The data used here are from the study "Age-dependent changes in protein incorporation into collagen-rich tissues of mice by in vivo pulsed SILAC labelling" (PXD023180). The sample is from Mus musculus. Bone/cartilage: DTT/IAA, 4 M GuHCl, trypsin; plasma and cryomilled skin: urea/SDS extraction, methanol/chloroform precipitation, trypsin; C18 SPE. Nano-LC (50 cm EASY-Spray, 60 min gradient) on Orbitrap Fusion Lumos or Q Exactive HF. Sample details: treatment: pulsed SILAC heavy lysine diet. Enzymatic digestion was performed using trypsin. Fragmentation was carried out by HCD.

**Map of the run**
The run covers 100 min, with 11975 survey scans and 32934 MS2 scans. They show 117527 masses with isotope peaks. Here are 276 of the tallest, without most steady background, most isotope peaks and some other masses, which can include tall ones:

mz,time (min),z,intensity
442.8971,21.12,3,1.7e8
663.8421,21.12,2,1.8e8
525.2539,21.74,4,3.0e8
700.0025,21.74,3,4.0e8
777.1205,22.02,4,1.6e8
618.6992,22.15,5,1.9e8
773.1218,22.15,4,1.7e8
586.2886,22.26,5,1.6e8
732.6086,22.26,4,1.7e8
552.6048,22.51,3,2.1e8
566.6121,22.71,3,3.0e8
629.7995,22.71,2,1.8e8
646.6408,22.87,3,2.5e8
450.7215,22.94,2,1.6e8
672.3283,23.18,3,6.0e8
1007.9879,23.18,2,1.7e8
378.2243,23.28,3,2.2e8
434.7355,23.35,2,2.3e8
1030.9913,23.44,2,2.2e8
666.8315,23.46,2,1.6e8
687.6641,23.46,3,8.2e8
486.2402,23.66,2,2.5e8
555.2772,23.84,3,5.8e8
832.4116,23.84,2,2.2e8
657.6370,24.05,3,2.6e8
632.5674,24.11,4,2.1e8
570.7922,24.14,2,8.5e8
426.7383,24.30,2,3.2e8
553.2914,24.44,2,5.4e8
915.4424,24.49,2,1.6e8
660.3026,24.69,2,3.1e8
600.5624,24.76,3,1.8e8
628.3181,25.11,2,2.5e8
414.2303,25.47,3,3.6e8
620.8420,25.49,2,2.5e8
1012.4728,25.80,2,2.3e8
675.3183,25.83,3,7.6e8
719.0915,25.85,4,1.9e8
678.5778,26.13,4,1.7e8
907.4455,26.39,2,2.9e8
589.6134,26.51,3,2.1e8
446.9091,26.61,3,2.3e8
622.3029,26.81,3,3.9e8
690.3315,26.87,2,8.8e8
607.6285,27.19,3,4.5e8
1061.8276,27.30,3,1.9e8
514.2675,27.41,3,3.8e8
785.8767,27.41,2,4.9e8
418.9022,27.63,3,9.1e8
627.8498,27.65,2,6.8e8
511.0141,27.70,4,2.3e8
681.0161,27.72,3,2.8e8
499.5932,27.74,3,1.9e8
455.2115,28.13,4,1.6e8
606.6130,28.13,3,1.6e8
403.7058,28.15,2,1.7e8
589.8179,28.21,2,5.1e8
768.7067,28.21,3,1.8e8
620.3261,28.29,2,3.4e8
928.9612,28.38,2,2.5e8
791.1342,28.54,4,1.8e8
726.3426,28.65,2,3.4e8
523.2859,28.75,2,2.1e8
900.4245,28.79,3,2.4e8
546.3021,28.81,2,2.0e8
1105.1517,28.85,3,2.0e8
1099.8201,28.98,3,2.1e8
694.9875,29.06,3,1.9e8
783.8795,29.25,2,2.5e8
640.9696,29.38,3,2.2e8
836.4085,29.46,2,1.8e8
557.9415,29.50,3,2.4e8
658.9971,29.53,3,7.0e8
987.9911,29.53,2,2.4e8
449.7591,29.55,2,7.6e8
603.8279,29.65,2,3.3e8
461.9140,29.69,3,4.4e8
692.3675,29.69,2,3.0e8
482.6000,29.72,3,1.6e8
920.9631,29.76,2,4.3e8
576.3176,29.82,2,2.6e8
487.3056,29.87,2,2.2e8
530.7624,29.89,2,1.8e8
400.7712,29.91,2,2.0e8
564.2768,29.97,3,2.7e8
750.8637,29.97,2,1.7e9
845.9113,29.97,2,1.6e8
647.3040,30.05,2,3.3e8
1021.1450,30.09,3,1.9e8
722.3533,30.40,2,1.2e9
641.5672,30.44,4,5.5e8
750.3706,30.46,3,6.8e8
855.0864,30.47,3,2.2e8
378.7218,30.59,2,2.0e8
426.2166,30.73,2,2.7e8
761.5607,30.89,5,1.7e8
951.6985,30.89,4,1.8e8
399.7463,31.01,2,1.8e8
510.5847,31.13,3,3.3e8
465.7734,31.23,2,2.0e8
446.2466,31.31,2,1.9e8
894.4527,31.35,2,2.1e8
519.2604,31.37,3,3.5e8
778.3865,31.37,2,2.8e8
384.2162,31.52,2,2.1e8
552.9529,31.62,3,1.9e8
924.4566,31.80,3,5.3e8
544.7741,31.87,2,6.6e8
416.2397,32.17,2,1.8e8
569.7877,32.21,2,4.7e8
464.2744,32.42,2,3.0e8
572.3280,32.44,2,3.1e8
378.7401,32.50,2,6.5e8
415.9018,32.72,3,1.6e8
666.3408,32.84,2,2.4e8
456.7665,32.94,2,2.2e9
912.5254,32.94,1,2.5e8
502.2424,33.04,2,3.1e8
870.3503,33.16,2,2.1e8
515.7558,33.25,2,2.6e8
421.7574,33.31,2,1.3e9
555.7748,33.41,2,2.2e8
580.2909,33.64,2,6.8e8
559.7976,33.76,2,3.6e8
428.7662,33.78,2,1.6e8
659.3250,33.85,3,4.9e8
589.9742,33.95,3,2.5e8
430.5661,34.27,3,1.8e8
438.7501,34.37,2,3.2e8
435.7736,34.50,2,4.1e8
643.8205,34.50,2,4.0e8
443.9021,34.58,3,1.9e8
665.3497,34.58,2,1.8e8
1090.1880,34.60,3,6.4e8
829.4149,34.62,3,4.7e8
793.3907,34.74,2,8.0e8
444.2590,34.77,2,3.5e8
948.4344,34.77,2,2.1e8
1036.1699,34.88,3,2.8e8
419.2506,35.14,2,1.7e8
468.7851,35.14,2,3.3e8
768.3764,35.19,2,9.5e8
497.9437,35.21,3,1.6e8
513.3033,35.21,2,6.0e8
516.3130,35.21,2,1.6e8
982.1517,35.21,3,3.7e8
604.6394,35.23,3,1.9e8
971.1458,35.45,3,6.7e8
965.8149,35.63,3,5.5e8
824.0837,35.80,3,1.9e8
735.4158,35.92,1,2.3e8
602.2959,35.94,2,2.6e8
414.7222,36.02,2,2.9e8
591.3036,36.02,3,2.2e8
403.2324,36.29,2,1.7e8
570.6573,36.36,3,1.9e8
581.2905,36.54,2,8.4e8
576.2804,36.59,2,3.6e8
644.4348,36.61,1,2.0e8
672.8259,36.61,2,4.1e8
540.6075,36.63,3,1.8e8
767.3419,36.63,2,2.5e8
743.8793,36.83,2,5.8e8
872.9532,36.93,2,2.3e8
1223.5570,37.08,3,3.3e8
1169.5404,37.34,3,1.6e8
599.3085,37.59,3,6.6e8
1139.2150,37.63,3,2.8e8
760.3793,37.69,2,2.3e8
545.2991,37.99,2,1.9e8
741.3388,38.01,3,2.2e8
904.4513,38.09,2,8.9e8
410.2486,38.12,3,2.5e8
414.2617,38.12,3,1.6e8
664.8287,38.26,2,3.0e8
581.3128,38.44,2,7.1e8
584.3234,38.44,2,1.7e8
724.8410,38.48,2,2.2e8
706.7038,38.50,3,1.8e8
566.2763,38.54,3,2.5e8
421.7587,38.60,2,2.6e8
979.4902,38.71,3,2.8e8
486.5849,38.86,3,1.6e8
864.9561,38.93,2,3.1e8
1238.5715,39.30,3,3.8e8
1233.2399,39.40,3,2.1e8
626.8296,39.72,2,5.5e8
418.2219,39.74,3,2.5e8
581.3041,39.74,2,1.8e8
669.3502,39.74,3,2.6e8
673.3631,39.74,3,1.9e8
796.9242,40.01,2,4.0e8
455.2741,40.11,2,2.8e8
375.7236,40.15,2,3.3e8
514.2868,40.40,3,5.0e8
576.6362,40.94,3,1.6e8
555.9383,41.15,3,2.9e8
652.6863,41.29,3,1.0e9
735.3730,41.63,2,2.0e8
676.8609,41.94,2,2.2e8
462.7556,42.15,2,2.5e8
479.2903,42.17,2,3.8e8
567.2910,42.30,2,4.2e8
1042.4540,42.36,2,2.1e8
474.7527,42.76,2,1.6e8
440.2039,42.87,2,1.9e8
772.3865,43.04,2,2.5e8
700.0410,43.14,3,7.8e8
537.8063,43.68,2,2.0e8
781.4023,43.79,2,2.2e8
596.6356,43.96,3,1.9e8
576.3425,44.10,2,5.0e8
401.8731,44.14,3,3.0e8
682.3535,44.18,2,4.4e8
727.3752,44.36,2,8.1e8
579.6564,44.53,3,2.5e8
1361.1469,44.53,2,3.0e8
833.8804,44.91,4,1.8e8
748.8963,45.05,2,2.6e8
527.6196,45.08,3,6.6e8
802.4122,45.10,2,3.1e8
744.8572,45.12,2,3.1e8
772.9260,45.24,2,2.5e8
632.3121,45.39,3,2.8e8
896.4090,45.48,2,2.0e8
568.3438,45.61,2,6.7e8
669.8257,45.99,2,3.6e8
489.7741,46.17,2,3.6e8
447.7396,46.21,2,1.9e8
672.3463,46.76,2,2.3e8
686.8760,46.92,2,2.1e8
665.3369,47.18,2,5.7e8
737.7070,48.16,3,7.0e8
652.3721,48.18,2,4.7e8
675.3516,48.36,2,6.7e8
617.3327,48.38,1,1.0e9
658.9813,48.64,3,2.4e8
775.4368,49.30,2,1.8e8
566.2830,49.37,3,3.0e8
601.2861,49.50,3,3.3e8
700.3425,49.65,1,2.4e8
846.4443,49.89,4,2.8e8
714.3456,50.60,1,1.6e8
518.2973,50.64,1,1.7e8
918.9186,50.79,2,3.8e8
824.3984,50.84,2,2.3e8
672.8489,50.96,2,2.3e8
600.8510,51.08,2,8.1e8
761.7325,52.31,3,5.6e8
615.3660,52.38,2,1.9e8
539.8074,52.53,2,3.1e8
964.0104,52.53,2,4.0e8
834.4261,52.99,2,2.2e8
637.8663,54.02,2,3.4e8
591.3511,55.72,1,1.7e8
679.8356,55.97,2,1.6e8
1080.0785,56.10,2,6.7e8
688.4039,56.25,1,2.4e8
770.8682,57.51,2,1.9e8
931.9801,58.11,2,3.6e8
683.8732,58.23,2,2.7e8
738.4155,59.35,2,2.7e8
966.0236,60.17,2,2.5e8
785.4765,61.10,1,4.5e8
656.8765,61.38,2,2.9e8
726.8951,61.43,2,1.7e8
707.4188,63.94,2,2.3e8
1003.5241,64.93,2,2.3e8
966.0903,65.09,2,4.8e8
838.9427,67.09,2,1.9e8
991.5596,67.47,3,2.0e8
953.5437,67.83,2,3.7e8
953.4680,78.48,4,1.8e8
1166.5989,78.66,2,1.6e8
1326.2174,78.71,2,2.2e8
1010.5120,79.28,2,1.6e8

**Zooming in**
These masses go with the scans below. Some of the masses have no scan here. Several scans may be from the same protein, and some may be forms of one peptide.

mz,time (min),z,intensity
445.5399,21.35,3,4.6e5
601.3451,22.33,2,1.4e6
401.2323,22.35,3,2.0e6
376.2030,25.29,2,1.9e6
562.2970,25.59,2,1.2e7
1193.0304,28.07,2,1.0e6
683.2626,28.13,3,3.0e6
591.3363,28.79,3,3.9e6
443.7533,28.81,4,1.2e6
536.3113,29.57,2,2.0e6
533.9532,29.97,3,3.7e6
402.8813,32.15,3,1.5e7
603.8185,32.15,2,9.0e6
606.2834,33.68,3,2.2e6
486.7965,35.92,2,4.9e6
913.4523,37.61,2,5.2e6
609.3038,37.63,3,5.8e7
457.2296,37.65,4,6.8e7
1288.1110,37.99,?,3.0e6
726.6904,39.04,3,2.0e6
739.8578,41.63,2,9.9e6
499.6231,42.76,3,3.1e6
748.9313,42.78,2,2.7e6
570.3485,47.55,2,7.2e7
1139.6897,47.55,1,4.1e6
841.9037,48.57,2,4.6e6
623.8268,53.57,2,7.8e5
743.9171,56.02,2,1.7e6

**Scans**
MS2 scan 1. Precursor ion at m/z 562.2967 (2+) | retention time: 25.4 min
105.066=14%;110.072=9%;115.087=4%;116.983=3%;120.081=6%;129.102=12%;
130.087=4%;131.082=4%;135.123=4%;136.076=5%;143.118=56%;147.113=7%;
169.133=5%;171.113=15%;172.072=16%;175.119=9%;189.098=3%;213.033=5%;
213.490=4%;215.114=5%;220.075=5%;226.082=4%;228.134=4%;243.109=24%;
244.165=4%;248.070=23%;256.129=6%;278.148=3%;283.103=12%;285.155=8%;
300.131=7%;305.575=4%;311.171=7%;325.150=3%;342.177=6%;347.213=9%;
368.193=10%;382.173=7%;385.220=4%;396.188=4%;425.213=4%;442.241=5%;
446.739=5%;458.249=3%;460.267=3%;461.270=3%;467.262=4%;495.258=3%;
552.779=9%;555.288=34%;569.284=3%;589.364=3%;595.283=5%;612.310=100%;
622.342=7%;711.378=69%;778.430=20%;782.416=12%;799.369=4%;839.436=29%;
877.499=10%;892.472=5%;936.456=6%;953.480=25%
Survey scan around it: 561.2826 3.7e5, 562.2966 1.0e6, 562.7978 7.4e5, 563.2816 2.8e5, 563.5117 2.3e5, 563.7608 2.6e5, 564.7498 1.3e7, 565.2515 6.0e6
Ion assignments: y1+ +R 175.119, y4+ +P(+15.99)GP 442.241, y5+ +P(+15.99) 555.288, y6+ +G 612.310, y7+ +V 711.378, y8+ +A 782.416, y9+ +G 839.436, y10+ +N 953.480, b2+ +GI 171.113, b3+ +N 285.155, b4+ +G 342.177, y4-NH3+ 425.213, y6-NH3+ 595.283, y10-NH3+ 936.456, b4-NH3+ 325.150, b5-NH3+ 396.188, b6-NH3+ 495.258, a2+ 143.118, internal NG 172.072, internal IN 228.134, internal NGA 243.109
Best candidate: GINGAVGP(+15.99)P(+15.99)GPR (prob. 0.70)
Protein: Collagen alpha-1(XII) chain (Col12a1, Q60847), if the peptide is right

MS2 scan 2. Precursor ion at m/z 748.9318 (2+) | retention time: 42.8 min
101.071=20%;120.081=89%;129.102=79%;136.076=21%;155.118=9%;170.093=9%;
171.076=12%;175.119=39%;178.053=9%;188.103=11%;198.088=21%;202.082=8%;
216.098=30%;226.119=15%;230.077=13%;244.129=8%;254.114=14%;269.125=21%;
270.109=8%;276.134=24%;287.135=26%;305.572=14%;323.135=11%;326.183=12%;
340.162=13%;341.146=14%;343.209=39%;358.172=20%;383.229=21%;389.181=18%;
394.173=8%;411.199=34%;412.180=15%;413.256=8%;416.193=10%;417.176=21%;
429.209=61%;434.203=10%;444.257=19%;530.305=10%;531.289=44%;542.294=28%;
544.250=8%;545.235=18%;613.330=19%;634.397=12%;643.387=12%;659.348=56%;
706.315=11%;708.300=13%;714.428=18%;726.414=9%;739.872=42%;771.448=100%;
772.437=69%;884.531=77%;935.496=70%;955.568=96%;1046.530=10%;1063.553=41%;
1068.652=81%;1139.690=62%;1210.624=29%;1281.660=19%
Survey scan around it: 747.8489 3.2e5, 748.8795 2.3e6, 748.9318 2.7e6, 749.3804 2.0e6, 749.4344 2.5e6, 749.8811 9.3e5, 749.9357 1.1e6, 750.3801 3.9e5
Ion assignments: y1+ +R 175.119, y4+ +QNI 530.305, y5+ +L 643.387, y6+ +A 714.428, y7+ +G 771.448, y8+ +L 884.531, y9+ +A 955.568, y10+ +L 1068.652, y11+ +A 1139.690, y12++ +K 634.397, b2+ +ND 230.077, b3+ +K 358.172, b4+ +A 429.209, b5+ +L 542.294, b6+ +A 613.330, b7+ +L 726.414, b3-H2O+ 340.162, b3-NH3+ 341.146, b4-H2O+ 411.199, b4-NH3+ 412.180, a2+ 202.082, internal DK 244.129, imm. Q 101.071
Best candidate: NDKALALGALQNIR (prob. 0.99)
Protein: Collagen alpha-1(XII) chain (Col12a1, Q60847)

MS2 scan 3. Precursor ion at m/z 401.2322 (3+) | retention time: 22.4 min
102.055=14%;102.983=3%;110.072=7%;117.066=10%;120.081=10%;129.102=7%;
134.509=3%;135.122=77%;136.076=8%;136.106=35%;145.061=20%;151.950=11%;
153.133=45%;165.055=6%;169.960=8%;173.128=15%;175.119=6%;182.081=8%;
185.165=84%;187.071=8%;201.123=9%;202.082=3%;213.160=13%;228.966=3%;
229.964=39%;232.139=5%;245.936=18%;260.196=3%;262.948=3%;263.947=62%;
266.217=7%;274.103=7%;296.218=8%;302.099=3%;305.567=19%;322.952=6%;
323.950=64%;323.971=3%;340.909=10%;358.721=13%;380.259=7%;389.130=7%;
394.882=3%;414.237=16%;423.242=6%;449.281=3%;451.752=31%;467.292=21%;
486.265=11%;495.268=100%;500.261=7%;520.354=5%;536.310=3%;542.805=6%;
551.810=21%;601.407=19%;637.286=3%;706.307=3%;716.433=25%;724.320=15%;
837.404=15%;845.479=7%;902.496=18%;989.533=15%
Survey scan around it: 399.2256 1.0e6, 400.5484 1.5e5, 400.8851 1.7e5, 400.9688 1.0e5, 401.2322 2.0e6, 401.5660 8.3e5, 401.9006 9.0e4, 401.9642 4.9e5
Ion assignments: y1+ +K(+6.02) 153.133, y2+ +I 266.217, y3+ +N 380.259, y4+ +S 467.292, y5+ +K(+6.02) 601.407, y6+ +D 716.433, y6++ 358.721, y7+ +E 845.479, y7++ 423.242, y8+ +G 902.496, y8++ 451.752, y9+ +S 989.533, y9++ 495.268, y10++ +L 551.810, b2+ +VL 213.160, y1-H2O+ 135.122, y1-NH3+ 136.106, y4-H2O+ 449.281, y7-H2O++ 414.237, y10-H2O++ 542.805, a2+ 185.165, internal SG-CO 117.066, internal SG 145.061, internal LS-CO 173.128, internal GE 187.071, internal LS 201.123, internal SN 202.082, internal SGE 274.103, internal GED 302.099, internal SGED 389.130, imm. E 102.055
Best candidate: VLSGEDK(+6.02)SNIK(+6.02) (prob. 0.99)
Protein: Alpha globin 1 (Hba-a1, Q91VB8)

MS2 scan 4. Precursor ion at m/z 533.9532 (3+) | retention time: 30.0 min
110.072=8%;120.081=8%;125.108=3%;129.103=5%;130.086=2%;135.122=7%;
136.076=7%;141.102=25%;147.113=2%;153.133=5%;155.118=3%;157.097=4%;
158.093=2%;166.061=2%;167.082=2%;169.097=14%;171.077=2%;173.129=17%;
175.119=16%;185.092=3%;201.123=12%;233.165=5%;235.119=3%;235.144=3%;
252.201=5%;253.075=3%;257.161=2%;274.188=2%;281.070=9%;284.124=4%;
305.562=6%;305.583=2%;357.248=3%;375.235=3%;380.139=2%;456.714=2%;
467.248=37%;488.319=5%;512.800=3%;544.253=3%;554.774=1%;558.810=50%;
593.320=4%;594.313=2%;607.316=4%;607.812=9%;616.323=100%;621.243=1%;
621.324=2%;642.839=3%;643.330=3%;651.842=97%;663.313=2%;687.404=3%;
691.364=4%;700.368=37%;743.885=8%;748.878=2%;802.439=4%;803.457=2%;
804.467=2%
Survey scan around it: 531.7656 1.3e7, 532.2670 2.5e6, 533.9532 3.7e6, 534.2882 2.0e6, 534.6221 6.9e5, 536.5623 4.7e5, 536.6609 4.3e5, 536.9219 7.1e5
Ion assignments: y1+ +R 175.119, y2+ +V 274.188, y3+ +T 375.235, y4+ +I 488.319, y7+ +GQE 802.439, y10++ +GTR 558.810, y11++ +D 616.323, y12++ +A 651.842, y13++ +P 700.368, y13+++ 467.248, y14++ +S 743.885, b2+ +LS 201.123, y1-NH3+ 158.093, y2-NH3+ 257.161, y11-H2O++ 607.316, y11-NH3++ 607.812, y12-H2O++ 642.839, y12-NH3++ 643.330, y13-H2O++ 691.364, a2+ 173.129, internal PA-CO 141.102, internal SP-CO 157.097, internal SP-H2O 167.082, internal PA 169.097, internal SP 185.092, internal PAD 284.124
Best candidate: LSPADGTRGQEITVR (prob. 0.99)
Protein: Collagen alpha-1(XII) chain (Col12a1, Q60847)

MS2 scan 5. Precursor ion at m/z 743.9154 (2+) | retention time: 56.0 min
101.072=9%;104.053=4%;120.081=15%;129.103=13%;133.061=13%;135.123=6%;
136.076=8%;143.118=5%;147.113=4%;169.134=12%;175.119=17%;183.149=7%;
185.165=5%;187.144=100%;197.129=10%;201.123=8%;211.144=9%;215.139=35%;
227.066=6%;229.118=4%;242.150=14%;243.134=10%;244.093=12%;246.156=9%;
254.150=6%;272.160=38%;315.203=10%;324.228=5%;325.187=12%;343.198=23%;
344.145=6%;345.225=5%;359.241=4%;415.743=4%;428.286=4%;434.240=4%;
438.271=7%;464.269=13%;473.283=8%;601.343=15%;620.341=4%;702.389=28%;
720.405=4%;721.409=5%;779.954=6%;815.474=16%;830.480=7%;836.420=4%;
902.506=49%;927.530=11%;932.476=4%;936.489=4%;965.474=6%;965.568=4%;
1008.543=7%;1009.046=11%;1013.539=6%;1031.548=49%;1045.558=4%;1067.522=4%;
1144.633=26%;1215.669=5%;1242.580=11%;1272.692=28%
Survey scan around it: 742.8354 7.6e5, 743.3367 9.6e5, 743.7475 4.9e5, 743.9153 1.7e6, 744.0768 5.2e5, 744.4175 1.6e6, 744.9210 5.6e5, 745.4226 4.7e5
Ion assignments: y1+ +R 175.119, y2+ +A 246.156, y3+ +L 359.241, y4+ +N 473.283, y5+ +Q 601.343, y6+ +T 702.389, y7+ +L 815.474, y8+ +S 902.506, y9+ +E 1031.548, y10+ +L 1144.633, y11+ +A 1215.669, y12+ +G 1272.692, b2+ +TL 215.139, b3+ +G 272.160, b4+ +A 343.198, y9-H2O+ 1013.539, b2-H2O+ 197.129, b3-H2O+ 254.150, b4-H2O+ 325.187, b5-H2O+ 438.271, a2+ 187.144, a4+ 315.203, internal SL 201.123, internal LGA 242.150, internal LE 243.134, imm. Q 101.072
Best candidate: TLGALESLTQNLAR (prob. 0.99)
Protein: Matrilin-4 (Matn4, O89029)

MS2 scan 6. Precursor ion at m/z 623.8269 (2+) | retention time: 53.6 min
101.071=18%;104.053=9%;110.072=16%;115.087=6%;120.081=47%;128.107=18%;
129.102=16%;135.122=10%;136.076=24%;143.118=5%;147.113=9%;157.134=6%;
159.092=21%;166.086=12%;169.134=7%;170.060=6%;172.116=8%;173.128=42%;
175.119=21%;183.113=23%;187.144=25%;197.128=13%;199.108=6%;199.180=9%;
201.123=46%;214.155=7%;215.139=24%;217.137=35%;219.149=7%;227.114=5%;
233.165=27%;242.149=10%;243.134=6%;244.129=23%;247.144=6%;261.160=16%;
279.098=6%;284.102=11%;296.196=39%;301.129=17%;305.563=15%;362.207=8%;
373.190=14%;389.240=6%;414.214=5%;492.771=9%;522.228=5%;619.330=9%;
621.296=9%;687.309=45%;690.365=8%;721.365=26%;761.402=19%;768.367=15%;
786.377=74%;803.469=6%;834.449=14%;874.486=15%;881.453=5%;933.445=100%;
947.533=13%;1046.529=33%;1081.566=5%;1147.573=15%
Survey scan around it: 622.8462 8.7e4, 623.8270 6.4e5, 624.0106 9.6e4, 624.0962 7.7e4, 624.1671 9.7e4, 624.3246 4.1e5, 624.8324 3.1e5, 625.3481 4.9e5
Ion assignments: y1+ +F 166.086, y5+ 687.309, y6+ +V 786.377, y7+ +F 933.445, y8+ +I 1046.529, y9+ +T 1147.573, b2+ +VT 201.123, b7+ 803.469, b9+ +YD 1081.566, y6-H2O+ 768.367, b2-H2O+ 183.113, b3-H2O+ 296.196, a2+ 173.128, internal TI-CO 187.144, internal TI-H2O 197.128, internal TI 215.139, internal FV-CO 219.149, internal IF-CO 233.165, internal FV 247.144, internal IF 261.160, internal YD 279.098, internal TIF 362.207, internal SRYD 522.228, imm. F 120.081, imm. Y 136.076
Best candidate: VTIFVSRYDF (prob. 0.99)
Protein: Fibulin-7 (Fbln7, Q501P1)

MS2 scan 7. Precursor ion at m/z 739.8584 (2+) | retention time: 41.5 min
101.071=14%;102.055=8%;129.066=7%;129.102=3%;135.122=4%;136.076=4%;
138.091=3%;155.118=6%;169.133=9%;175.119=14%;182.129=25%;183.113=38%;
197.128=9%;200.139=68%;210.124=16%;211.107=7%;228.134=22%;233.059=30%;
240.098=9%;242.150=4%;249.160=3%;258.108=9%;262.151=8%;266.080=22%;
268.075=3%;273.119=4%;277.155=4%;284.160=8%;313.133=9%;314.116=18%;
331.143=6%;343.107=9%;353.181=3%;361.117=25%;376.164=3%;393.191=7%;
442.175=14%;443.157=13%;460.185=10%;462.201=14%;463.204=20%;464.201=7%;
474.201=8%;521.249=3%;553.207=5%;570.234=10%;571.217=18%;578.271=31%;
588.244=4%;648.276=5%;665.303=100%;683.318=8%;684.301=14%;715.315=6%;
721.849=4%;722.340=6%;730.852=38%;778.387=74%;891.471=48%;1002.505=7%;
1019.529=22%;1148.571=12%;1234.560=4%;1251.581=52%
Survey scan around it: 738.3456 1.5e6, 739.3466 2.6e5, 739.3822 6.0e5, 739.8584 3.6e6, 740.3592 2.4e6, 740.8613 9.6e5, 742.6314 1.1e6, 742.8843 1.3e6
Ion assignments: y1+ +R 175.119, y2+ +S 262.151, y3+ +M 393.191, y4+ +Q 521.249, y5+ +G 578.271, y6+ +S 665.303, y7+ +I 778.387, y8+ +L 891.471, y9+ +Q 1019.529, y10+ +E 1148.571, y11+ +C 1251.581, b2+ +QV 228.134, b3+ +C 331.143, b4+ +E 460.185, b5+ +Q 588.244, y3-NH3+ 376.164, y6-NH3+ 648.276, y9-NH3+ 1002.505, y11-NH3+ 1234.560, b2-H2O+ 210.124, b2-NH3+ 211.107, b3-H2O+ 313.133, b3-NH3+ 314.116, b4-H2O+ 442.175, b4-NH3+ 443.157, b5-H2O+ 570.234, b5-NH3+ 571.217, b6-H2O+ 683.318, b6-NH3+ 684.301, a1+ 101.071, a2+ 200.139, prec-H2O++ 730.852, internal CE 233.059, internal EQ-H2O 240.098, internal QL 242.150, internal EQ 258.108, internal SGQ 273.119, internal CEQ-H2O 343.107, internal CEQ 361.117, internal CEQL 474.201, imm. E 102.055
Best candidate: QVCEQLISGQMSR (prob. 0.99)
Protein: Collagen alpha-1(XII) chain (Col12a1, Q60847)

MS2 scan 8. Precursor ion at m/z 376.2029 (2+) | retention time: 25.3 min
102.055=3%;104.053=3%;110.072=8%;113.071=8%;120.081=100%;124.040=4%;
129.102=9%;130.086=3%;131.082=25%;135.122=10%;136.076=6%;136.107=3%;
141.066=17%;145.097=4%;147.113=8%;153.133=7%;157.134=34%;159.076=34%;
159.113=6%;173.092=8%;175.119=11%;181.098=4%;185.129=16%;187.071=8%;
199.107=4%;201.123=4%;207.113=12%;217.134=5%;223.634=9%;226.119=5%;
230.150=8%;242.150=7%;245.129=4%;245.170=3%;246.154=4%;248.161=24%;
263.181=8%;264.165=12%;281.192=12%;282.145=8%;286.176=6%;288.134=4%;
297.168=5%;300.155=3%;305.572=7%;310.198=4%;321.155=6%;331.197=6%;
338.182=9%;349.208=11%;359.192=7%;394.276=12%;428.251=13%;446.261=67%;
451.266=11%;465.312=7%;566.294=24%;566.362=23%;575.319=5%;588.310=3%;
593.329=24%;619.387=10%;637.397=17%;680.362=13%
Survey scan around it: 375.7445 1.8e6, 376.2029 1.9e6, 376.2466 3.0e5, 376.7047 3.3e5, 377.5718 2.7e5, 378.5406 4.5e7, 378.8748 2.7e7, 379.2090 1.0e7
Ion assignments: y1+ +K 147.113, y2+ +T 248.161, y3+ +T 349.208, y4+ +P 446.261, y4++ 223.634, y5+ +F 593.329, y5++ 297.168, y6+ +S 680.362, b2+ +AS 159.076, y1-H2O+ 129.102, y1-NH3+ 130.086, y2-H2O+ 230.150, y3-H2O+ 331.197, y4-H2O+ 428.251, y5-H2O+ 575.319, b2-H2O+ 141.066, b3-H2O+ 288.134, a2+ 131.082, internal PT-H2O 181.098, internal PT 199.107, internal FP-CO 217.134, internal FP 245.129, internal PTT-H2O 282.145, internal PTT 300.155, imm. F 120.081
Best candidate: ASFPTTK (prob. 0.99)
Protein: Alpha globin 1 (Hba-a1, Q91VB8)

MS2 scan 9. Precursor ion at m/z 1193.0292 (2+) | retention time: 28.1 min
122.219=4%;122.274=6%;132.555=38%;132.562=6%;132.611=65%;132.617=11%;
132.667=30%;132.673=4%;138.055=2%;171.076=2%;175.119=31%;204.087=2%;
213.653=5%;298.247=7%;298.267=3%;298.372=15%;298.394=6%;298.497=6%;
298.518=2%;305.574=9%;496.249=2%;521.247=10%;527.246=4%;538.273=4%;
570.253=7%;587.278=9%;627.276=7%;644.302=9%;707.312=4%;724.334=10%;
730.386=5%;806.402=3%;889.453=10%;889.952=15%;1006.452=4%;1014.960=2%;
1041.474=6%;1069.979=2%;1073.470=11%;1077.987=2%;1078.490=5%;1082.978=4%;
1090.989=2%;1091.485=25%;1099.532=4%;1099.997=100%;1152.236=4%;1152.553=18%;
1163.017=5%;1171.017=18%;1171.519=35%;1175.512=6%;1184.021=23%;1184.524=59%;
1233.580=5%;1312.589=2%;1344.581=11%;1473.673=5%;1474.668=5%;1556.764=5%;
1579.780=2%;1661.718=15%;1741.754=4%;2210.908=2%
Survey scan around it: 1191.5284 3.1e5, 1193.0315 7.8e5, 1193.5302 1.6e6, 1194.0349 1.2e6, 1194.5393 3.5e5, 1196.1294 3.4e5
Ion assignments: y1+ +R 175.119, y5+ 587.278, y6+ +G 644.302, y10+ 1073.470, y13+ +P(+15.99)GT 1344.581, y16+ +P(+15.99)GF 1661.718, y20++ 1014.960, y22++ +P(+15.99)G 1099.997, b8+ 724.334, b11+ +P(+15.99)GF 1041.474, b14+ +P(+15.99)GT 1312.589, b18+ 1741.754, y5-NH3+ 570.253, y6-NH3+ 627.276, y20-NH3++ 1006.452, y22-H2O++ 1090.989, y22-NH3++ 1091.485, b8-NH3+ 707.312, prec-H2O++ 1184.021, prec-NH3++ 1184.524, internal P(+15.99)G 171.076, internal P(+15.99)GPGGR 538.273
Best candidate: GEP(+15.99)GPGGRP(+15.99)GFP(+15.99)GTP(+15.99)GMQGP(+15.99)P(+15.99)GER (prob. 0.30)
Protein: Collagen alpha-1(XII) chain (Col12a1, Q60847), if the peptide is right

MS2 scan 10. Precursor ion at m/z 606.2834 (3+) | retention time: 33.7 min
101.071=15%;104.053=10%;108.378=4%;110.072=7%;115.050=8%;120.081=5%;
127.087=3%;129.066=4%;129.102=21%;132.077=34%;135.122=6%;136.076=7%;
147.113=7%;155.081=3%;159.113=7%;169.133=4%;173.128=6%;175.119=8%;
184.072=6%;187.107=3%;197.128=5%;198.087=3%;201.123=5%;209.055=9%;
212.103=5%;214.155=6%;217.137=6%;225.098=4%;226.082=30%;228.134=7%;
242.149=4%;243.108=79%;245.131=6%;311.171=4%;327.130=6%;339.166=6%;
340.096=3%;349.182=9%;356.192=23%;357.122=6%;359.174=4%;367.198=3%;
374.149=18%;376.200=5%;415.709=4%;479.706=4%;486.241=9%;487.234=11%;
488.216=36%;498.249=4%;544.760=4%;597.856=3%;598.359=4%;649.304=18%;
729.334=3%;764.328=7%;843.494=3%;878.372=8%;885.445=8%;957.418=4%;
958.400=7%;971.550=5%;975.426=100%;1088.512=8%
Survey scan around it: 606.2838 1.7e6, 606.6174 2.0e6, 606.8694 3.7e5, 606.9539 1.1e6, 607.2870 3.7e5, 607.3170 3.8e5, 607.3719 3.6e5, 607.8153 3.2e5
Ion assignments: y1+ +R 175.119, y3+ +SS 349.182, y4+ +H 486.241, y5+ +Y 649.304, y6+ +D 764.328, y7+ +N 878.372, y8+ +P 975.426, y8++ 488.216, y9+ +I 1088.512, y9++ 544.760, b2+ +NQ 243.108, b3+ +M 374.149, b4+ +L 487.234, b6+ +NQ 729.334, y8-H2O+ 957.418, y8-NH3+ 958.400, y8-NH3++ 479.706, b2-H2O+ 225.098, b2-NH3+ 226.082, b3-NH3+ 357.122, internal PN 212.103, internal QI-CO 214.155, internal ML-CO 217.137, internal LN 228.134, internal QI 242.149, internal ML 245.131, internal PND 327.130, internal LNQ 356.192, internal MLN 359.174, imm. Q 101.071, imm. M 104.053, imm. H 110.072, imm. Y 136.076
Best candidate: NQMLNQIPNDYHSSR (prob. 0.99)
Protein: Collagen alpha-1(XII) chain (Col12a1, Q60847)

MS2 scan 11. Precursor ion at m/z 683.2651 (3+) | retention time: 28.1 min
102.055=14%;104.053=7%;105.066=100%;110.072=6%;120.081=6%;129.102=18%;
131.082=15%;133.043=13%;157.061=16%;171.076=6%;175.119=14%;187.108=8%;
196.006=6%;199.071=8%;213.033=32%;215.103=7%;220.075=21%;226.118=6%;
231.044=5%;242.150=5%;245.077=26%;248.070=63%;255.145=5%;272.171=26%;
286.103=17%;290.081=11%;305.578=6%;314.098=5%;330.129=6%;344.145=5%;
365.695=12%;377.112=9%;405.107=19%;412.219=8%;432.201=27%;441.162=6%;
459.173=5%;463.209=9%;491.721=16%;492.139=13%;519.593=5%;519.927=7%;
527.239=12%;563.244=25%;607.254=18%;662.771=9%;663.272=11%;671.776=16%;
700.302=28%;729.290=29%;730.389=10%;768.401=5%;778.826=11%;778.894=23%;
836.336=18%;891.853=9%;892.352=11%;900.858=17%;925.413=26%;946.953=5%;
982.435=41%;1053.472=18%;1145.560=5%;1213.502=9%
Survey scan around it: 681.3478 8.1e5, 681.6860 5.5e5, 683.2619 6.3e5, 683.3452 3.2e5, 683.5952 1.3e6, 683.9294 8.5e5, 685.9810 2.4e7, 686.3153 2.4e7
Ion assignments: y1+ +R 175.119, y2+ +P 272.171, y3+ +C(+57.02) 432.201, y4+ +M 563.244, y5+ +H 700.302, y7+ +PQ 925.413, y7++ 463.209, y8+ +G 982.435, y8++ 491.721, y9+ +A 1053.472, y9++ 527.239, y10+ +C(+57.02) 1213.502, y10++ 607.254, y11++ +E 671.776, y12++ +D 729.290, y13++ +V 778.826, y14++ +D 836.336, y15++ +E 900.858, b2+ +SC(+57.02) 248.070, b3+ +E 377.112, b4+ +D 492.139, y2-NH3+ 255.145, y11-H2O++ 662.771, y15-H2O++ 891.853, y15-NH3++ 892.352, a2+ 220.075, internal DV-CO 187.108, internal DV 215.103, internal PQ 226.118, internal ED 245.077, internal C(+57.02)E 290.081, internal DVD 330.129, internal EDV 344.145, internal C(+57.02)ED 405.107, internal EDVD 459.173, imm. E 102.055, imm. M 104.053, imm. H 110.072, imm. C(cam) 133.043, y11-H2O++ iso1 663.272
Best candidate: SC(+57.02)EDVDEC(+57.02)AGPQHMC(+57.02)PR (prob. 0.99)
Protein: Fibulin-7 (Fbln7, Q501P1)

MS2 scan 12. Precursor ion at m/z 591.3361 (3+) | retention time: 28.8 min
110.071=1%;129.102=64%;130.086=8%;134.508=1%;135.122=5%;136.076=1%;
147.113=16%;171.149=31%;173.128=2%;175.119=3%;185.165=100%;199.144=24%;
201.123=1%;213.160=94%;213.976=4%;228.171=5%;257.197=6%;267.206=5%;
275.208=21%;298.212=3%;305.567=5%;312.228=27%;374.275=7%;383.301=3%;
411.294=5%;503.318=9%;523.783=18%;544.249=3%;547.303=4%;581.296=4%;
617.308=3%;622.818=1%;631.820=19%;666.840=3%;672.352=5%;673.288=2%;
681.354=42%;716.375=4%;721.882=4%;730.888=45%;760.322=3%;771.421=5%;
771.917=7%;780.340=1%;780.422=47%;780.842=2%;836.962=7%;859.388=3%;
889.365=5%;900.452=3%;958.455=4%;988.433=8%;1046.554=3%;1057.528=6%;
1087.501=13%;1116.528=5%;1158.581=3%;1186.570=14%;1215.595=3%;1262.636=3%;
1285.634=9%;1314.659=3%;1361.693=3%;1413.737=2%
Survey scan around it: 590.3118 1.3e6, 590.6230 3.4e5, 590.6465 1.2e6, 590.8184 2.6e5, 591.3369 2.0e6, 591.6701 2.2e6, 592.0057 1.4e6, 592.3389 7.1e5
Ion assignments: y1+ +K 147.113, y2+ +K 275.208, y3+ +V 374.275, y4+ +E 503.318, y9+ 1046.554, y9++ 523.783, y10++ +D 581.296, y11+ +T 1262.636, y11++ 631.820, y12+ +V 1361.693, y12++ 681.354, y13++ +V 730.888, y14++ +V 780.422, y15++ +L 836.962, b2+ +VL 213.160, b3+ +V 312.228, b4+ +V 411.294, y1-H2O+ 129.102, y1-NH3+ 130.086, y2-H2O+ 257.197, y11-H2O++ 622.818, y12-H2O++ 672.352, y13-H2O++ 721.882, y14-H2O++ 771.421, y14-NH3++ 771.917, a2+ 185.165, a4+ 383.301, internal VV-CO 171.149, internal VT-CO 173.128, internal VV 199.144, internal VT 201.123, internal VK 228.171, internal VVV 298.212
Best candidate: VLVVVTDGRSQDEVKK (prob. 0.99)
Protein: Collagen alpha-1(XII) chain (Col12a1, Q60847)

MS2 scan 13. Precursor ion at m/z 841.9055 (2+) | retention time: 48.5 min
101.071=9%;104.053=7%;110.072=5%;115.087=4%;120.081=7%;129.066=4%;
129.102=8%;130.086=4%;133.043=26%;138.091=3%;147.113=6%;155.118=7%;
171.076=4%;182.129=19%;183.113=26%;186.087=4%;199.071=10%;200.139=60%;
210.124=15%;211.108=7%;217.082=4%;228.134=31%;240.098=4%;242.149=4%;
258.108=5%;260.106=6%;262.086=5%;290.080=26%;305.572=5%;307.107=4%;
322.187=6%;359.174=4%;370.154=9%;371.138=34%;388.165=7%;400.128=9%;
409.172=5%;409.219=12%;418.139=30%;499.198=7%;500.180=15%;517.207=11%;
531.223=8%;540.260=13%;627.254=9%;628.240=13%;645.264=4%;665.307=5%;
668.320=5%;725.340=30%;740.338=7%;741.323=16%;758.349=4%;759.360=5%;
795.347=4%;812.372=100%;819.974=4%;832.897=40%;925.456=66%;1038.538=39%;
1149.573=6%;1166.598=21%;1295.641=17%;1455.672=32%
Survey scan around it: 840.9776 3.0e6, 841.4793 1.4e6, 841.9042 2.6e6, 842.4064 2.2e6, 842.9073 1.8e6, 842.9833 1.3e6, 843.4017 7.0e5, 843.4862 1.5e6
Compared with scan 7, the neutral mass is about 204.09 Da heavier. The peaks in common include scan 7's b2+. Shifted by that mass: scan 7's y4+ to 725.340 (y6+ here), y11+ to 1455.672 (y12+ here).
Ion assignments: y2+ +RF 322.187, y3+ +S 409.219, y4+ +M 540.260, y5+ +Q 668.320, y6+ +G 725.340, y7+ +S 812.372, y8+ +I 925.456, y9+ +L 1038.538, y10+ +Q 1166.598, y11+ +E 1295.641, y12+ +C(+57.02) 1455.672, b2+ +QV 228.134, b3+ +C(+57.02) 388.165, b4+ +E 517.207, b5+ +Q 645.264, b6+ +L 758.349, b13++ 759.360, y7-NH3+ 795.347, y10-NH3+ 1149.573, b2-H2O+ 210.124, b2-NH3+ 211.108, b3-H2O+ 370.154, b3-NH3+ 371.138, b4-H2O+ 499.198, b4-NH3+ 500.180, b5-H2O+ 627.254, b5-NH3+ 628.240, b6-H2O+ 740.338, b6-NH3+ 741.323, a1+ 101.071, a2+ 200.139, prec-H2O++ 832.897, internal GQ 186.087, internal EQ-H2O 240.098, internal QL 242.149, internal EQ 258.108, internal VC(+57.02) 260.106, internal C(+57.02)E-CO 262.086, internal C(+57.02)E 290.080, internal C(+57.02)EQ-H2O 400.128, internal C(+57.02)EQ 418.139, internal C(+57.02)EQL 531.223, imm. M 104.053, imm. F 120.081, imm. C(cam) 133.043
Best candidate: QVC(+57.02)EQLISGQMSRF (prob. 0.99)
Protein: Collagen alpha-1(XII) chain (Col12a1, Q60847)

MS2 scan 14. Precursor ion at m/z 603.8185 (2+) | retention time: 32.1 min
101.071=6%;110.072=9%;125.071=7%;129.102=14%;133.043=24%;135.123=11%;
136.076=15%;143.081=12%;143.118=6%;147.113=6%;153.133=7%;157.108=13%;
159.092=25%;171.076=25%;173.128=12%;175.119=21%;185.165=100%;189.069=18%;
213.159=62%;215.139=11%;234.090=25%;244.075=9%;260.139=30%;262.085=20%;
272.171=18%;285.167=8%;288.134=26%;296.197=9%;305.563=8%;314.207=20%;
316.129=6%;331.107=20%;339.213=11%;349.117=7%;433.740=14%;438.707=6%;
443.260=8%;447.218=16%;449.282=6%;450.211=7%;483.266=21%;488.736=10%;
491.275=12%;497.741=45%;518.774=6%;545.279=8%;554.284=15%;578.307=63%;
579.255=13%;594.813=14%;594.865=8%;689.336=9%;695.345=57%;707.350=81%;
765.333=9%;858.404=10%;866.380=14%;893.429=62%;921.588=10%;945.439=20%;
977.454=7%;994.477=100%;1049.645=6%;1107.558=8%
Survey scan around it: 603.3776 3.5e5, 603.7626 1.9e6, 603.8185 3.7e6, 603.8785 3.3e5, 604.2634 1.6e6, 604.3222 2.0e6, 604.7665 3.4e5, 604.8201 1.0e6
Ion assignments: y1+ +K 147.113, y4+ +GMR 491.275, y5+ +S 578.307, y6+ +E 707.350, y7+ +W 893.429, y7++ 447.218, y8+ +T 994.477, y8++ 497.741, y9+ +L 1107.558, y9++ 554.284, b2+ +VL 213.159, b3+ +T 314.207, y1-H2O+ 129.102, y6-H2O+ 689.336, y7-NH3++ 438.707, y8-NH3+ 977.454, y8-H2O++ 488.736, y9-H2O++ 545.279, b3-H2O+ 296.197, a2+ 185.165, prec-H2O++ 594.813, internal GM 189.069, internal LT 215.139, internal TW-CO 260.139, internal TW 288.134, internal WE 316.129, imm. W 159.092
Best candidate: VLTWESGMRK (prob. 0.99)
Protein: Collagen alpha-1(XII) chain (Col12a1, Q60847)

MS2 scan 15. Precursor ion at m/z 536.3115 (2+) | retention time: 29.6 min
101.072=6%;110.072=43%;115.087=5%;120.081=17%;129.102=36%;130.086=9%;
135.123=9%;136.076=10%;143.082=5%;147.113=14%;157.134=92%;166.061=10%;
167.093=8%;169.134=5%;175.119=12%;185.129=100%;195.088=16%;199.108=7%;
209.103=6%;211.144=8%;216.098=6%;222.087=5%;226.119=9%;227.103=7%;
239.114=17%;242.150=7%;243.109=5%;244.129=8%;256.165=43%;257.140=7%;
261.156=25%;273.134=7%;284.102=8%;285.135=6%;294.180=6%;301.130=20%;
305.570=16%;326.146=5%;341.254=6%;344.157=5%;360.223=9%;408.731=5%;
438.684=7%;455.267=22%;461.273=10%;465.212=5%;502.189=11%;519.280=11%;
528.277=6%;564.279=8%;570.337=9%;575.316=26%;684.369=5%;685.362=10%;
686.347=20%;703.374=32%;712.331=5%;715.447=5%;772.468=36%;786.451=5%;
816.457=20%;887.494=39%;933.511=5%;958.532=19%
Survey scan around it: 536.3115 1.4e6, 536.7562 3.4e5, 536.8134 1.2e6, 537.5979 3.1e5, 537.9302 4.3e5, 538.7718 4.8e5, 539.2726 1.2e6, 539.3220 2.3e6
Ion assignments: y1+ +K 147.113, y2+ +N 261.156, y3+ +V 360.223, y4+ +T 461.273, y5+ +N 575.316, y6+ +Q 703.374, y7+ +L 816.457, y7++ 408.731, y8+ +A 887.494, y9+ +A 958.532, b2+ +LA 185.129, b3+ +A 256.165, y1-H2O+ 129.102, y1-NH3+ 130.086, y2-NH3+ 244.129, y6-H2O+ 685.362, y6-NH3+ 686.347, a2+ 157.134, internal AA-CO 115.087, internal AA 143.082, internal NT 216.098, internal LQ 242.150, internal QN 243.109, internal QNT-H2O 326.146, internal QNT 344.157, imm. Q 101.072
Best candidate: LAALQNTVNK (prob. 0.99)
Protein: Fibulin-7 (Fbln7, Q501P1)

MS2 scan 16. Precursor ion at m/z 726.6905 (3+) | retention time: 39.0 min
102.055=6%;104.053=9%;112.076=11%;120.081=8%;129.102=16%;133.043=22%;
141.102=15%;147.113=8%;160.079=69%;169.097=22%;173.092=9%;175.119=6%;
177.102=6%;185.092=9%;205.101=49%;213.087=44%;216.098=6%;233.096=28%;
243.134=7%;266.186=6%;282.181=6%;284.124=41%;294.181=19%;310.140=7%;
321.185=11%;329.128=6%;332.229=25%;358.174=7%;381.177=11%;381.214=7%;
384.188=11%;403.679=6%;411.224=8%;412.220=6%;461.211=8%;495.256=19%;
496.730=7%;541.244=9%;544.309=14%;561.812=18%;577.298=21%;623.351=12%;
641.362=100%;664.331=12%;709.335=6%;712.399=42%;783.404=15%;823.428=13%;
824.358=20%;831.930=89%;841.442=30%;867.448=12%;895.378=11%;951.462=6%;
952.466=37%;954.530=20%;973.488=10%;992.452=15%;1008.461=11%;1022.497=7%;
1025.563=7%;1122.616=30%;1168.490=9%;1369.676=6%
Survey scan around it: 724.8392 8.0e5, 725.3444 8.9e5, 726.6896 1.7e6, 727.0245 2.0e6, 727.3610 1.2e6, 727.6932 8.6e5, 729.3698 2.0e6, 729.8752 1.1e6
Ion assignments: y1+ +K 147.113, y3+ +GK 332.229, y5+ +PD 544.309, y6+ +P 641.362, y6++ 321.185, y7+ +A 712.399, y8+ +E 841.442, y9+ +L 954.530, y10+ +A 1025.563, y11+ +P 1122.616, y11++ 561.812, y13+ +SC(+57.02) 1369.676, y15++ +PV 783.404, y16++ +P 831.930, y17++ +A 867.448, y19++ +PD 973.488, b2+ +MT 233.096, y1-H2O+ 129.102, y6-H2O+ 623.351, y8-H2O+ 823.428, y8-H2O++ 412.220, a2+ 205.101, internal AP-CO 141.102, internal AP 169.097, internal PD-CO 185.092, internal PD 213.087, internal LE 243.134, internal PAL 282.181, internal PDA 284.124, internal PPV 294.181, internal PPD 310.140, internal C(+57.02)PA 329.128, internal PDAP 381.177, internal PPVS 381.214, internal PALE 411.224, internal PPDGK 495.256, internal PPVSC(+57.02) 541.244, internal PDAPPV 577.298, imm. E 102.055, imm. M 104.053, imm. C(cam) 133.043
Best candidate: MTPDAPPVSC(+57.02)PALEAPPDGKK (prob. 0.99)
Protein: Fibulin-7 (Fbln7, Q501P1)

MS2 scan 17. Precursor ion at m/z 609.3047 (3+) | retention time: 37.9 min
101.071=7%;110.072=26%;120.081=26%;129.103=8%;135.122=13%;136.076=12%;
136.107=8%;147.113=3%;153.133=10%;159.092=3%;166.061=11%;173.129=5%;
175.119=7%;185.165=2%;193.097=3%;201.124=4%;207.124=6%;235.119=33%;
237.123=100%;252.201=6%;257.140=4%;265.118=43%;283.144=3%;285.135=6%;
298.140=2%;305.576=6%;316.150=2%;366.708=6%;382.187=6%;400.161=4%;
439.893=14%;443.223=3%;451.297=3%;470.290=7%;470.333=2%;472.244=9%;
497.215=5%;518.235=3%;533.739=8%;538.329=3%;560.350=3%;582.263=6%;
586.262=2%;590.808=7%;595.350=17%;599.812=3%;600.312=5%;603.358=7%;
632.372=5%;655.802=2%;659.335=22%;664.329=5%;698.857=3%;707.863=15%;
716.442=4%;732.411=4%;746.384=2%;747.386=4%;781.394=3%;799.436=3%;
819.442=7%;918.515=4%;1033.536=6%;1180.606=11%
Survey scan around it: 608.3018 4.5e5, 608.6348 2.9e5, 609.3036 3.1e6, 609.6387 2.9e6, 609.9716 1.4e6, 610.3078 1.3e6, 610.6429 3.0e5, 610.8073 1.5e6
Ion assignments: y1+ +K(+6.02) 153.133, y2+ +V 252.201, y4+ +AQ 451.297, y5+ +S 538.329, y6+ +G 595.350, y7+ +H 732.411, y7++ 366.708, y8+ +S 819.442, y9+ +V 918.515, y10+ +D 1033.536, y11+ +F 1180.606, y11++ 590.808, y12++ +H 659.335, y13++ +P 707.863, y13+++ 472.244, y14++ +F 781.394, b2+ +TY 265.118, y1-H2O+ 135.122, y1-NH3+ 136.107, y13-H2O++ 698.857, a2+ 237.123, internal PH-CO 207.124, internal PH 235.119, internal HF-CO 257.140, internal HF 285.135, internal FPH 382.187, internal HFD 400.161, internal PHFD 497.215, imm. Q 101.071, imm. H 110.072, imm. F 120.081, imm. Y 136.076
Best candidate: TYFPHFDVSHGSAQVK(+6.02) (prob. 0.99)
Protein: Alpha globin 1 (Hba-a1, Q91VB8)

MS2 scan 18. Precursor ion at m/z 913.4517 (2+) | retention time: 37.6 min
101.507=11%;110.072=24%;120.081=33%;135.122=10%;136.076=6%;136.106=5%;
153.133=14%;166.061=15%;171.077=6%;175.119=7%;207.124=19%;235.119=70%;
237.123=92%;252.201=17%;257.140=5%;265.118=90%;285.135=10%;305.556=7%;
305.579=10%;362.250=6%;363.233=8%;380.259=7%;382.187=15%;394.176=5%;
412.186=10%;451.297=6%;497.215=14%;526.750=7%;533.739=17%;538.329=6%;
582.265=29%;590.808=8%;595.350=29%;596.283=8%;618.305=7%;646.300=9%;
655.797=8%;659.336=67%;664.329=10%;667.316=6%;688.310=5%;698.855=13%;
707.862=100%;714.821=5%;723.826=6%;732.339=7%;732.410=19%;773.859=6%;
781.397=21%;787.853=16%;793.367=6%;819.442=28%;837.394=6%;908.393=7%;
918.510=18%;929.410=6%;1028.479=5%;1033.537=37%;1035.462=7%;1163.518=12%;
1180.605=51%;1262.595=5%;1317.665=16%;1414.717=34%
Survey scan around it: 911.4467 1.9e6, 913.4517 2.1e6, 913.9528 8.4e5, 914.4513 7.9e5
Same neutral mass as scan 17, in a different charge state and at about the same time. The peaks in common include scan 17's y8+, y9+, y10+, y11+, y11++, y12++, y13++ and y14++.
Ion assignments: y1+ +K(+6.02) 153.133, y2+ +V 252.201, y3+ +Q 380.259, y4+ +A 451.297, y5+ +S 538.329, y6+ +G 595.350, y7+ +H 732.410, y8+ +S 819.442, y9+ +V 918.510, y10+ +D 1033.537, y11+ +F 1180.605, y11++ 590.808, y12+ +H 1317.665, y12++ 659.336, y13+ +P 1414.717, y13++ 707.862, y14++ +F 781.397, b2+ +TY 265.118, b3+ +F 412.186, b5+ +PH 646.300, b6+ +F 793.367, b7+ +D 908.393, b12++ 688.310, b13++ +A 723.826, b14++ +Q 787.853, b15++ +V 837.394, y1-H2O+ 135.122, y1-NH3+ 136.106, y3-H2O+ 362.250, y3-NH3+ 363.233, y13-H2O++ 698.855, b3-H2O+ 394.176, b13-H2O++ 714.821, a2+ 237.123, a5+ 618.305, internal PH-CO 207.124, internal PH 235.119, internal HF-CO 257.140, internal HF 285.135, internal FPH 382.187, internal PHFD 497.215, internal PHFDV 596.283, imm. H 110.072, imm. F 120.081, imm. Y 136.076
Best candidate: TYFPHFDVSHGSAQVK(+6.02) (prob. 0.99)
Protein: Alpha globin 1 (Hba-a1, Q91VB8)

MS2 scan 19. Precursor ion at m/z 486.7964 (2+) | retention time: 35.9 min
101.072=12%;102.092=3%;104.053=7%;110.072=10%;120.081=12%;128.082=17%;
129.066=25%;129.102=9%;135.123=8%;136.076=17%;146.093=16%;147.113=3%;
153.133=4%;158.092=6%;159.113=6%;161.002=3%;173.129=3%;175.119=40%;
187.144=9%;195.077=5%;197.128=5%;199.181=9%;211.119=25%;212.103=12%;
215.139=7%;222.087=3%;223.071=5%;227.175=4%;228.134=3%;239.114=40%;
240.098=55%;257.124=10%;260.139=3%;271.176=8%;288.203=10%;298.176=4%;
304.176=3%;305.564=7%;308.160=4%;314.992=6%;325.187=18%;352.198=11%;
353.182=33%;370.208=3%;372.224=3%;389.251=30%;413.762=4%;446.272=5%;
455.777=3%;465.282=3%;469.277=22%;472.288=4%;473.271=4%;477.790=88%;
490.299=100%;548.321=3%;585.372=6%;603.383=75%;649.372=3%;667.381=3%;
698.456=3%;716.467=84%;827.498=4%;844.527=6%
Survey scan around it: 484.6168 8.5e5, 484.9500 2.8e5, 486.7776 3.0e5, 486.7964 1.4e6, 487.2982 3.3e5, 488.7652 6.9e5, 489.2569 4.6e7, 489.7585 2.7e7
Ion assignments: y1+ +R 175.119, y2+ +I 288.203, y3+ +T 389.251, y4+ +T 490.299, y5+ +L 603.383, y6+ +L 716.467, y7+ +Q 844.527, b2+ +QQ 257.124, b3+ +L 370.208, y1-NH3+ 158.092, y2-NH3+ 271.176, y3-NH3+ 372.224, y4-H2O+ 472.288, y4-NH3+ 473.271, y5-H2O+ 585.372, y6-H2O+ 698.456, y7-NH3+ 827.498, y7-H2O++ 413.762, b2-H2O+ 239.114, b2-NH3+ 240.098, b3-H2O+ 352.198, b3-NH3+ 353.182, b4-H2O+ 465.282, b6-H2O+ 667.381, a1+ 101.072, prec-H2O++ 477.790, internal LT-CO 187.144, internal LT-H2O 197.128, internal LL-CO 199.181, internal LT 215.139, internal LL 227.175
Best candidate: QQLLTTIR (prob. 0.99)
Protein: Fibulin-7 (Fbln7, Q501P1)

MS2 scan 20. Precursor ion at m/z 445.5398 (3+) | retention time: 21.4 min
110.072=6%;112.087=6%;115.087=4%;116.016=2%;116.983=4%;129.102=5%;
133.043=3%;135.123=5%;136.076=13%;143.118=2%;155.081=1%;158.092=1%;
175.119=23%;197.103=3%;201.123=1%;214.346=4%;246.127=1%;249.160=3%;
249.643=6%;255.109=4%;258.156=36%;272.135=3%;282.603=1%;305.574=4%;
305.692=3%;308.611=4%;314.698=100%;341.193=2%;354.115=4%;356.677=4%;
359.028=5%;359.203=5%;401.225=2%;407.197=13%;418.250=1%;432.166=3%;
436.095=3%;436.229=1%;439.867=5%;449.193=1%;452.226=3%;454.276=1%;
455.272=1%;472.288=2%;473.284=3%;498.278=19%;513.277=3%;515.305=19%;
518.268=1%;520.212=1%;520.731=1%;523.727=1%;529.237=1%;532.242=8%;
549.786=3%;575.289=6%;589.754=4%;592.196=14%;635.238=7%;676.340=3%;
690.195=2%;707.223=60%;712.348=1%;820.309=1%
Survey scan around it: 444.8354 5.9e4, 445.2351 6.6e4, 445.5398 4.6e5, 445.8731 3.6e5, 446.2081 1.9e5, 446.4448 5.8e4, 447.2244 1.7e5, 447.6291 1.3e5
Ion assignments: y1+ +R 175.119, y3+ +SR 418.250, y4+ +P 515.305, y4++ 258.156, y5++ +I 314.698, y7++ +C(+57.02)D 452.226, y8++ +C(+57.02) 532.242, y9+++ +R 407.197, b2+ +DR 272.135, b3+ +C(+57.02) 432.166, b4+ +C(+57.02) 592.196, b5+ +D 707.223, b5++ 354.115, b6+ +I 820.309, y1-NH3+ 158.092, y3-NH3+ 401.225, y4-NH3+ 498.278, y4-NH3++ 249.643, y5-H2O++ 305.692, y8-NH3++ 523.727, b2-NH3+ 255.109, b5-NH3+ 690.195, prec-NH3+++ 439.867, internal PSR 341.193, internal C(+57.02)C(+57.02)D 436.095, internal IPSR 454.276, imm. R-NH3 112.087, imm. C(cam) 133.043
Best candidate: DRC(+57.02)C(+57.02)DIPSRR (prob. 0.99)
Protein: Collagen alpha-1(XII) chain (Col12a1, Q60847)

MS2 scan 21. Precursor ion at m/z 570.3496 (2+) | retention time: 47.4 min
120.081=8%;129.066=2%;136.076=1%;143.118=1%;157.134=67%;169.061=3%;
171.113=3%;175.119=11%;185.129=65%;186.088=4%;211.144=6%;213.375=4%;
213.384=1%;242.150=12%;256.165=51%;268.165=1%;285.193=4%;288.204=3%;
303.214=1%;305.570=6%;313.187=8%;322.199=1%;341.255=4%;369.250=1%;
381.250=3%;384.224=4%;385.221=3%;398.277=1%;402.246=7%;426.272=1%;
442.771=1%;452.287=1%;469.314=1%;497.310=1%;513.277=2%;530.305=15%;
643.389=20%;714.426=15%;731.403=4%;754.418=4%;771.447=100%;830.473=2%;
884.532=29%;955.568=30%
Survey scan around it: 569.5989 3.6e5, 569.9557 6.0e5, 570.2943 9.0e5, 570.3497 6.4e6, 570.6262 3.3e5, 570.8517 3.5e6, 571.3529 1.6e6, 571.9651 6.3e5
Relative to scan 2, the neutral mass is about 357.16 Da lighter. The peaks in common include that scan's y1+, y4+, y5+, y6+, y7+, y8+ and y9+. Shifted by that mass: scan 2's b5+ to 185.129 (b2+ here), b6+ to 256.165 (b3+ here), b7+ to 369.250 (b4+ here).
Ion assignments: y1+ +R 175.119, y2+ +I 288.204, y3+ +N 402.246, y4+ +Q 530.305, y5+ +L 643.389, y5++ 322.199, y6+ +A 714.426, y7+ +G 771.447, y8+ +L 884.532, y8++ 442.771, y9+ +A 955.568, b2+ +AL 185.129, b3+ +A 256.165, b4+ +L 369.250, b5+ +G 426.272, b6+ +A 497.310, y3-NH3+ 385.221, y4-NH3+ 513.277, y7-NH3+ 754.418, a2+ 157.134, a4+ 341.255, a5+ 398.277, a6+ 469.314, internal GA 129.066, internal LG-CO 143.118, internal LG 171.113, internal LQ 242.150, internal ALQ 313.187
Best candidate: ALALGALQNIR (prob. 0.99)
Protein: Collagen alpha-1(XII) chain (Col12a1, Q60847)

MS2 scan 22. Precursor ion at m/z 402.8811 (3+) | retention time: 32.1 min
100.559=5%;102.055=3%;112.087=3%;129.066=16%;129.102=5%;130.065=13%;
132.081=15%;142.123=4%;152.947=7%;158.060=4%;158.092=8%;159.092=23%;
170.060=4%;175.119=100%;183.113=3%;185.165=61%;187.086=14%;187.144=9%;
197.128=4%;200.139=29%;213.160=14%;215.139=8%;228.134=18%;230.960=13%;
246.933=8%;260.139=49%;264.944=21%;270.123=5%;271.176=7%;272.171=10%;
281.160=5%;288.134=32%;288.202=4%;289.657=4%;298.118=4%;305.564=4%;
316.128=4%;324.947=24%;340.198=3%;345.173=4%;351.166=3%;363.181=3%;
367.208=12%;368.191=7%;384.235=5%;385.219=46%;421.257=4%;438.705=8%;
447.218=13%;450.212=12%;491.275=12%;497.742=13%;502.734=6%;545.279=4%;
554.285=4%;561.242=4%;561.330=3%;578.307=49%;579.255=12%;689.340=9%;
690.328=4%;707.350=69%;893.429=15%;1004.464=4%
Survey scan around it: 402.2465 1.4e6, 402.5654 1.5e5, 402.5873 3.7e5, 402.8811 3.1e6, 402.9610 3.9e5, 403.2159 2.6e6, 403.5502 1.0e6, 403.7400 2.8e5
The same neutral mass as scan 14, in a different charge state and at about the same time. Recurring here: that scan's b2+, y4+, y5+, y6+, y7+, y7++, y8++ and y9++.
Ion assignments: y4+ 491.275, y5+ +S 578.307, y5++ 289.657, y6+ +E 707.350, y7+ +W 893.429, y7++ 447.218, y8++ +T 497.742, y9++ +L 554.285, b2+ +VL 213.160, y1-H2O+ 129.102, y6-H2O+ 689.340, y6-NH3+ 690.328, y6-H2O++ 345.173, y7-NH3++ 438.705, y9-H2O++ 545.279, a2+ 185.165, imm. E 102.055, imm. R-NH3 112.087, imm. W 159.092
Best candidate: VLTWESGMRK (prob. 0.99)
Protein: Collagen alpha-1(XII) chain (Col12a1, Q60847)

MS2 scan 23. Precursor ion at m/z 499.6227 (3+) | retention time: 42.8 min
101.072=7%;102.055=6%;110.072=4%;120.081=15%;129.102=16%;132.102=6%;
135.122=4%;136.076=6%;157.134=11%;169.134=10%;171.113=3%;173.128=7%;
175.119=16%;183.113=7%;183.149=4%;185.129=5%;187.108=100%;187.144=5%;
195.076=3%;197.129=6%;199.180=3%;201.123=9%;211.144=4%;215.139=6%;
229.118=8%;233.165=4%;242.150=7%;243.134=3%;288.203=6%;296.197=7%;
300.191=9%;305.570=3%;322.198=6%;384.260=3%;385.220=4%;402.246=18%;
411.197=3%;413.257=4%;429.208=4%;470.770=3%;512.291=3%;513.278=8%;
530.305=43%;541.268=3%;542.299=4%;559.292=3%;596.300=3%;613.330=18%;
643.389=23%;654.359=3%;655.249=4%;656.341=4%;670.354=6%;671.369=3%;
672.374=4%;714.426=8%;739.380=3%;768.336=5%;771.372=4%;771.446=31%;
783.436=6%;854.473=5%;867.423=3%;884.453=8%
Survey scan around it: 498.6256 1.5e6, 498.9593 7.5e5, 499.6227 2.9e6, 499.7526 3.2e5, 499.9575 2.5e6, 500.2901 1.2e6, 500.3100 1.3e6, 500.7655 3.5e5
The same neutral mass as scan 2, at another charge and at about the same time. Shared peaks include scan 2's b4+, b6+, y1+, y4+, y5+, y6+ and y7+.
Ion assignments: y1+ +R 175.119, y2+ +I 288.203, y3+ +N 402.246, y4+ +Q 530.305, y5+ +L 643.389, y5++ 322.198, y6+ +A 714.426, y7+ +G 771.446, b4+ 429.208, b6+ +LA 613.330, b8+ +LG 783.436, b9+ +A 854.473, y3-NH3+ 385.220, y4-H2O+ 512.291, y4-NH3+ 513.278, b4-H2O+ 411.197, b6-NH3+ 596.300, internal ALG 242.150, internal KALA 384.260, imm. Q 101.072
Best candidate: NDKALALGALQNIR (prob. 0.99)
Protein: Collagen alpha-1(XII) chain (Col12a1, Q60847)

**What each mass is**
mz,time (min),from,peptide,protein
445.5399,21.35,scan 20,DRC(+57.02)C(+57.02)DIPSRR,Col12a1
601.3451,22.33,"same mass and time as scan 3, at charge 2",VLSGEDK(+6.02)SNIK(+6.02),Hba-a1
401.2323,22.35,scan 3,VLSGEDK(+6.02)SNIK(+6.02),Hba-a1
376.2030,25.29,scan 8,ASFPTTK,Hba-a1
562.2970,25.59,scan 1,GINGAVGP(+15.99)P(+15.99)GPR (uncertain),"Col12a1, if the peptide is right"
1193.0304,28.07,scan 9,GEP(+15.99)GPGGRP(+15.99)GFP(+15.99)GTP(+15.99)GMQGP(+15.99)P(+15.99)GER (only a guess),"Col12a1, if the peptide is right"
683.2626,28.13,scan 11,SC(+57.02)EDVDEC(+57.02)AGPQHMC(+57.02)PR,Fbln7
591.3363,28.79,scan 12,VLVVVTDGRSQDEVKK,Col12a1
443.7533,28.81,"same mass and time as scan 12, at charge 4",VLVVVTDGRSQDEVKK,Col12a1
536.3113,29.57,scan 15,LAALQNTVNK,Fbln7
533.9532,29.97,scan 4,LSPADGTRGQEITVR,Col12a1
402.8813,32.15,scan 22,VLTWESGMRK,Col12a1
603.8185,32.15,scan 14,VLTWESGMRK,Col12a1
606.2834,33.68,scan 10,NQMLNQIPNDYHSSR,Col12a1
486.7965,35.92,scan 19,QQLLTTIR,Fbln7
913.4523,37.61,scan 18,TYFPHFDVSHGSAQVK(+6.02),Hba-a1
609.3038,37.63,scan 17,TYFPHFDVSHGSAQVK(+6.02),Hba-a1
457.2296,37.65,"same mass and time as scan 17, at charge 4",TYFPHFDVSHGSAQVK(+6.02),Hba-a1
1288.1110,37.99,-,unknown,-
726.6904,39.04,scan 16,MTPDAPPVSC(+57.02)PALEAPPDGKK,Fbln7
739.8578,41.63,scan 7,QVCEQLISGQMSR,Col12a1
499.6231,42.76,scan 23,NDKALALGALQNIR,Col12a1
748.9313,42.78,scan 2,NDKALALGALQNIR,Col12a1
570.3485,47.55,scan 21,ALALGALQNIR,Col12a1
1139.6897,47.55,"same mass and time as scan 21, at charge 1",ALALGALQNIR,Col12a1
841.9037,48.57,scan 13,QVC(+57.02)EQLISGQMSRF,Col12a1
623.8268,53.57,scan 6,VTIFVSRYDF,Fbln7
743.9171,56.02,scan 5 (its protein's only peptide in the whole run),TLGALESLTQNLAR,Matn4 (rests on one peptide)

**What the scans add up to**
- Scans 2, 4, 7, 10, 12, 13, 14, 20, 21, 22 and 23: 9 peptides of Collagen alpha-1(XII) chain (Col12a1, Q60847). These scans cover residues 2239-2253, 2384-2397, 2416-2425, 2430-2445, 2720-2729 and 2912-2940 of its 3120 residues. Scans 1 and 9 may belong here too.
- Scans 3, 8, 17 and 18: 3 peptides of Alpha globin 1 (Hba-a1, Q91VB8). These scans cover residues 2-12 and 35-57 of its 142 residues.
- Scans 6, 11, 15, 16 and 19: 5 peptides of Fibulin-7 (Fbln7, Q501P1). These scans cover residues 31-38, 62-92, 268-284 and 431-440 of its 440 residues.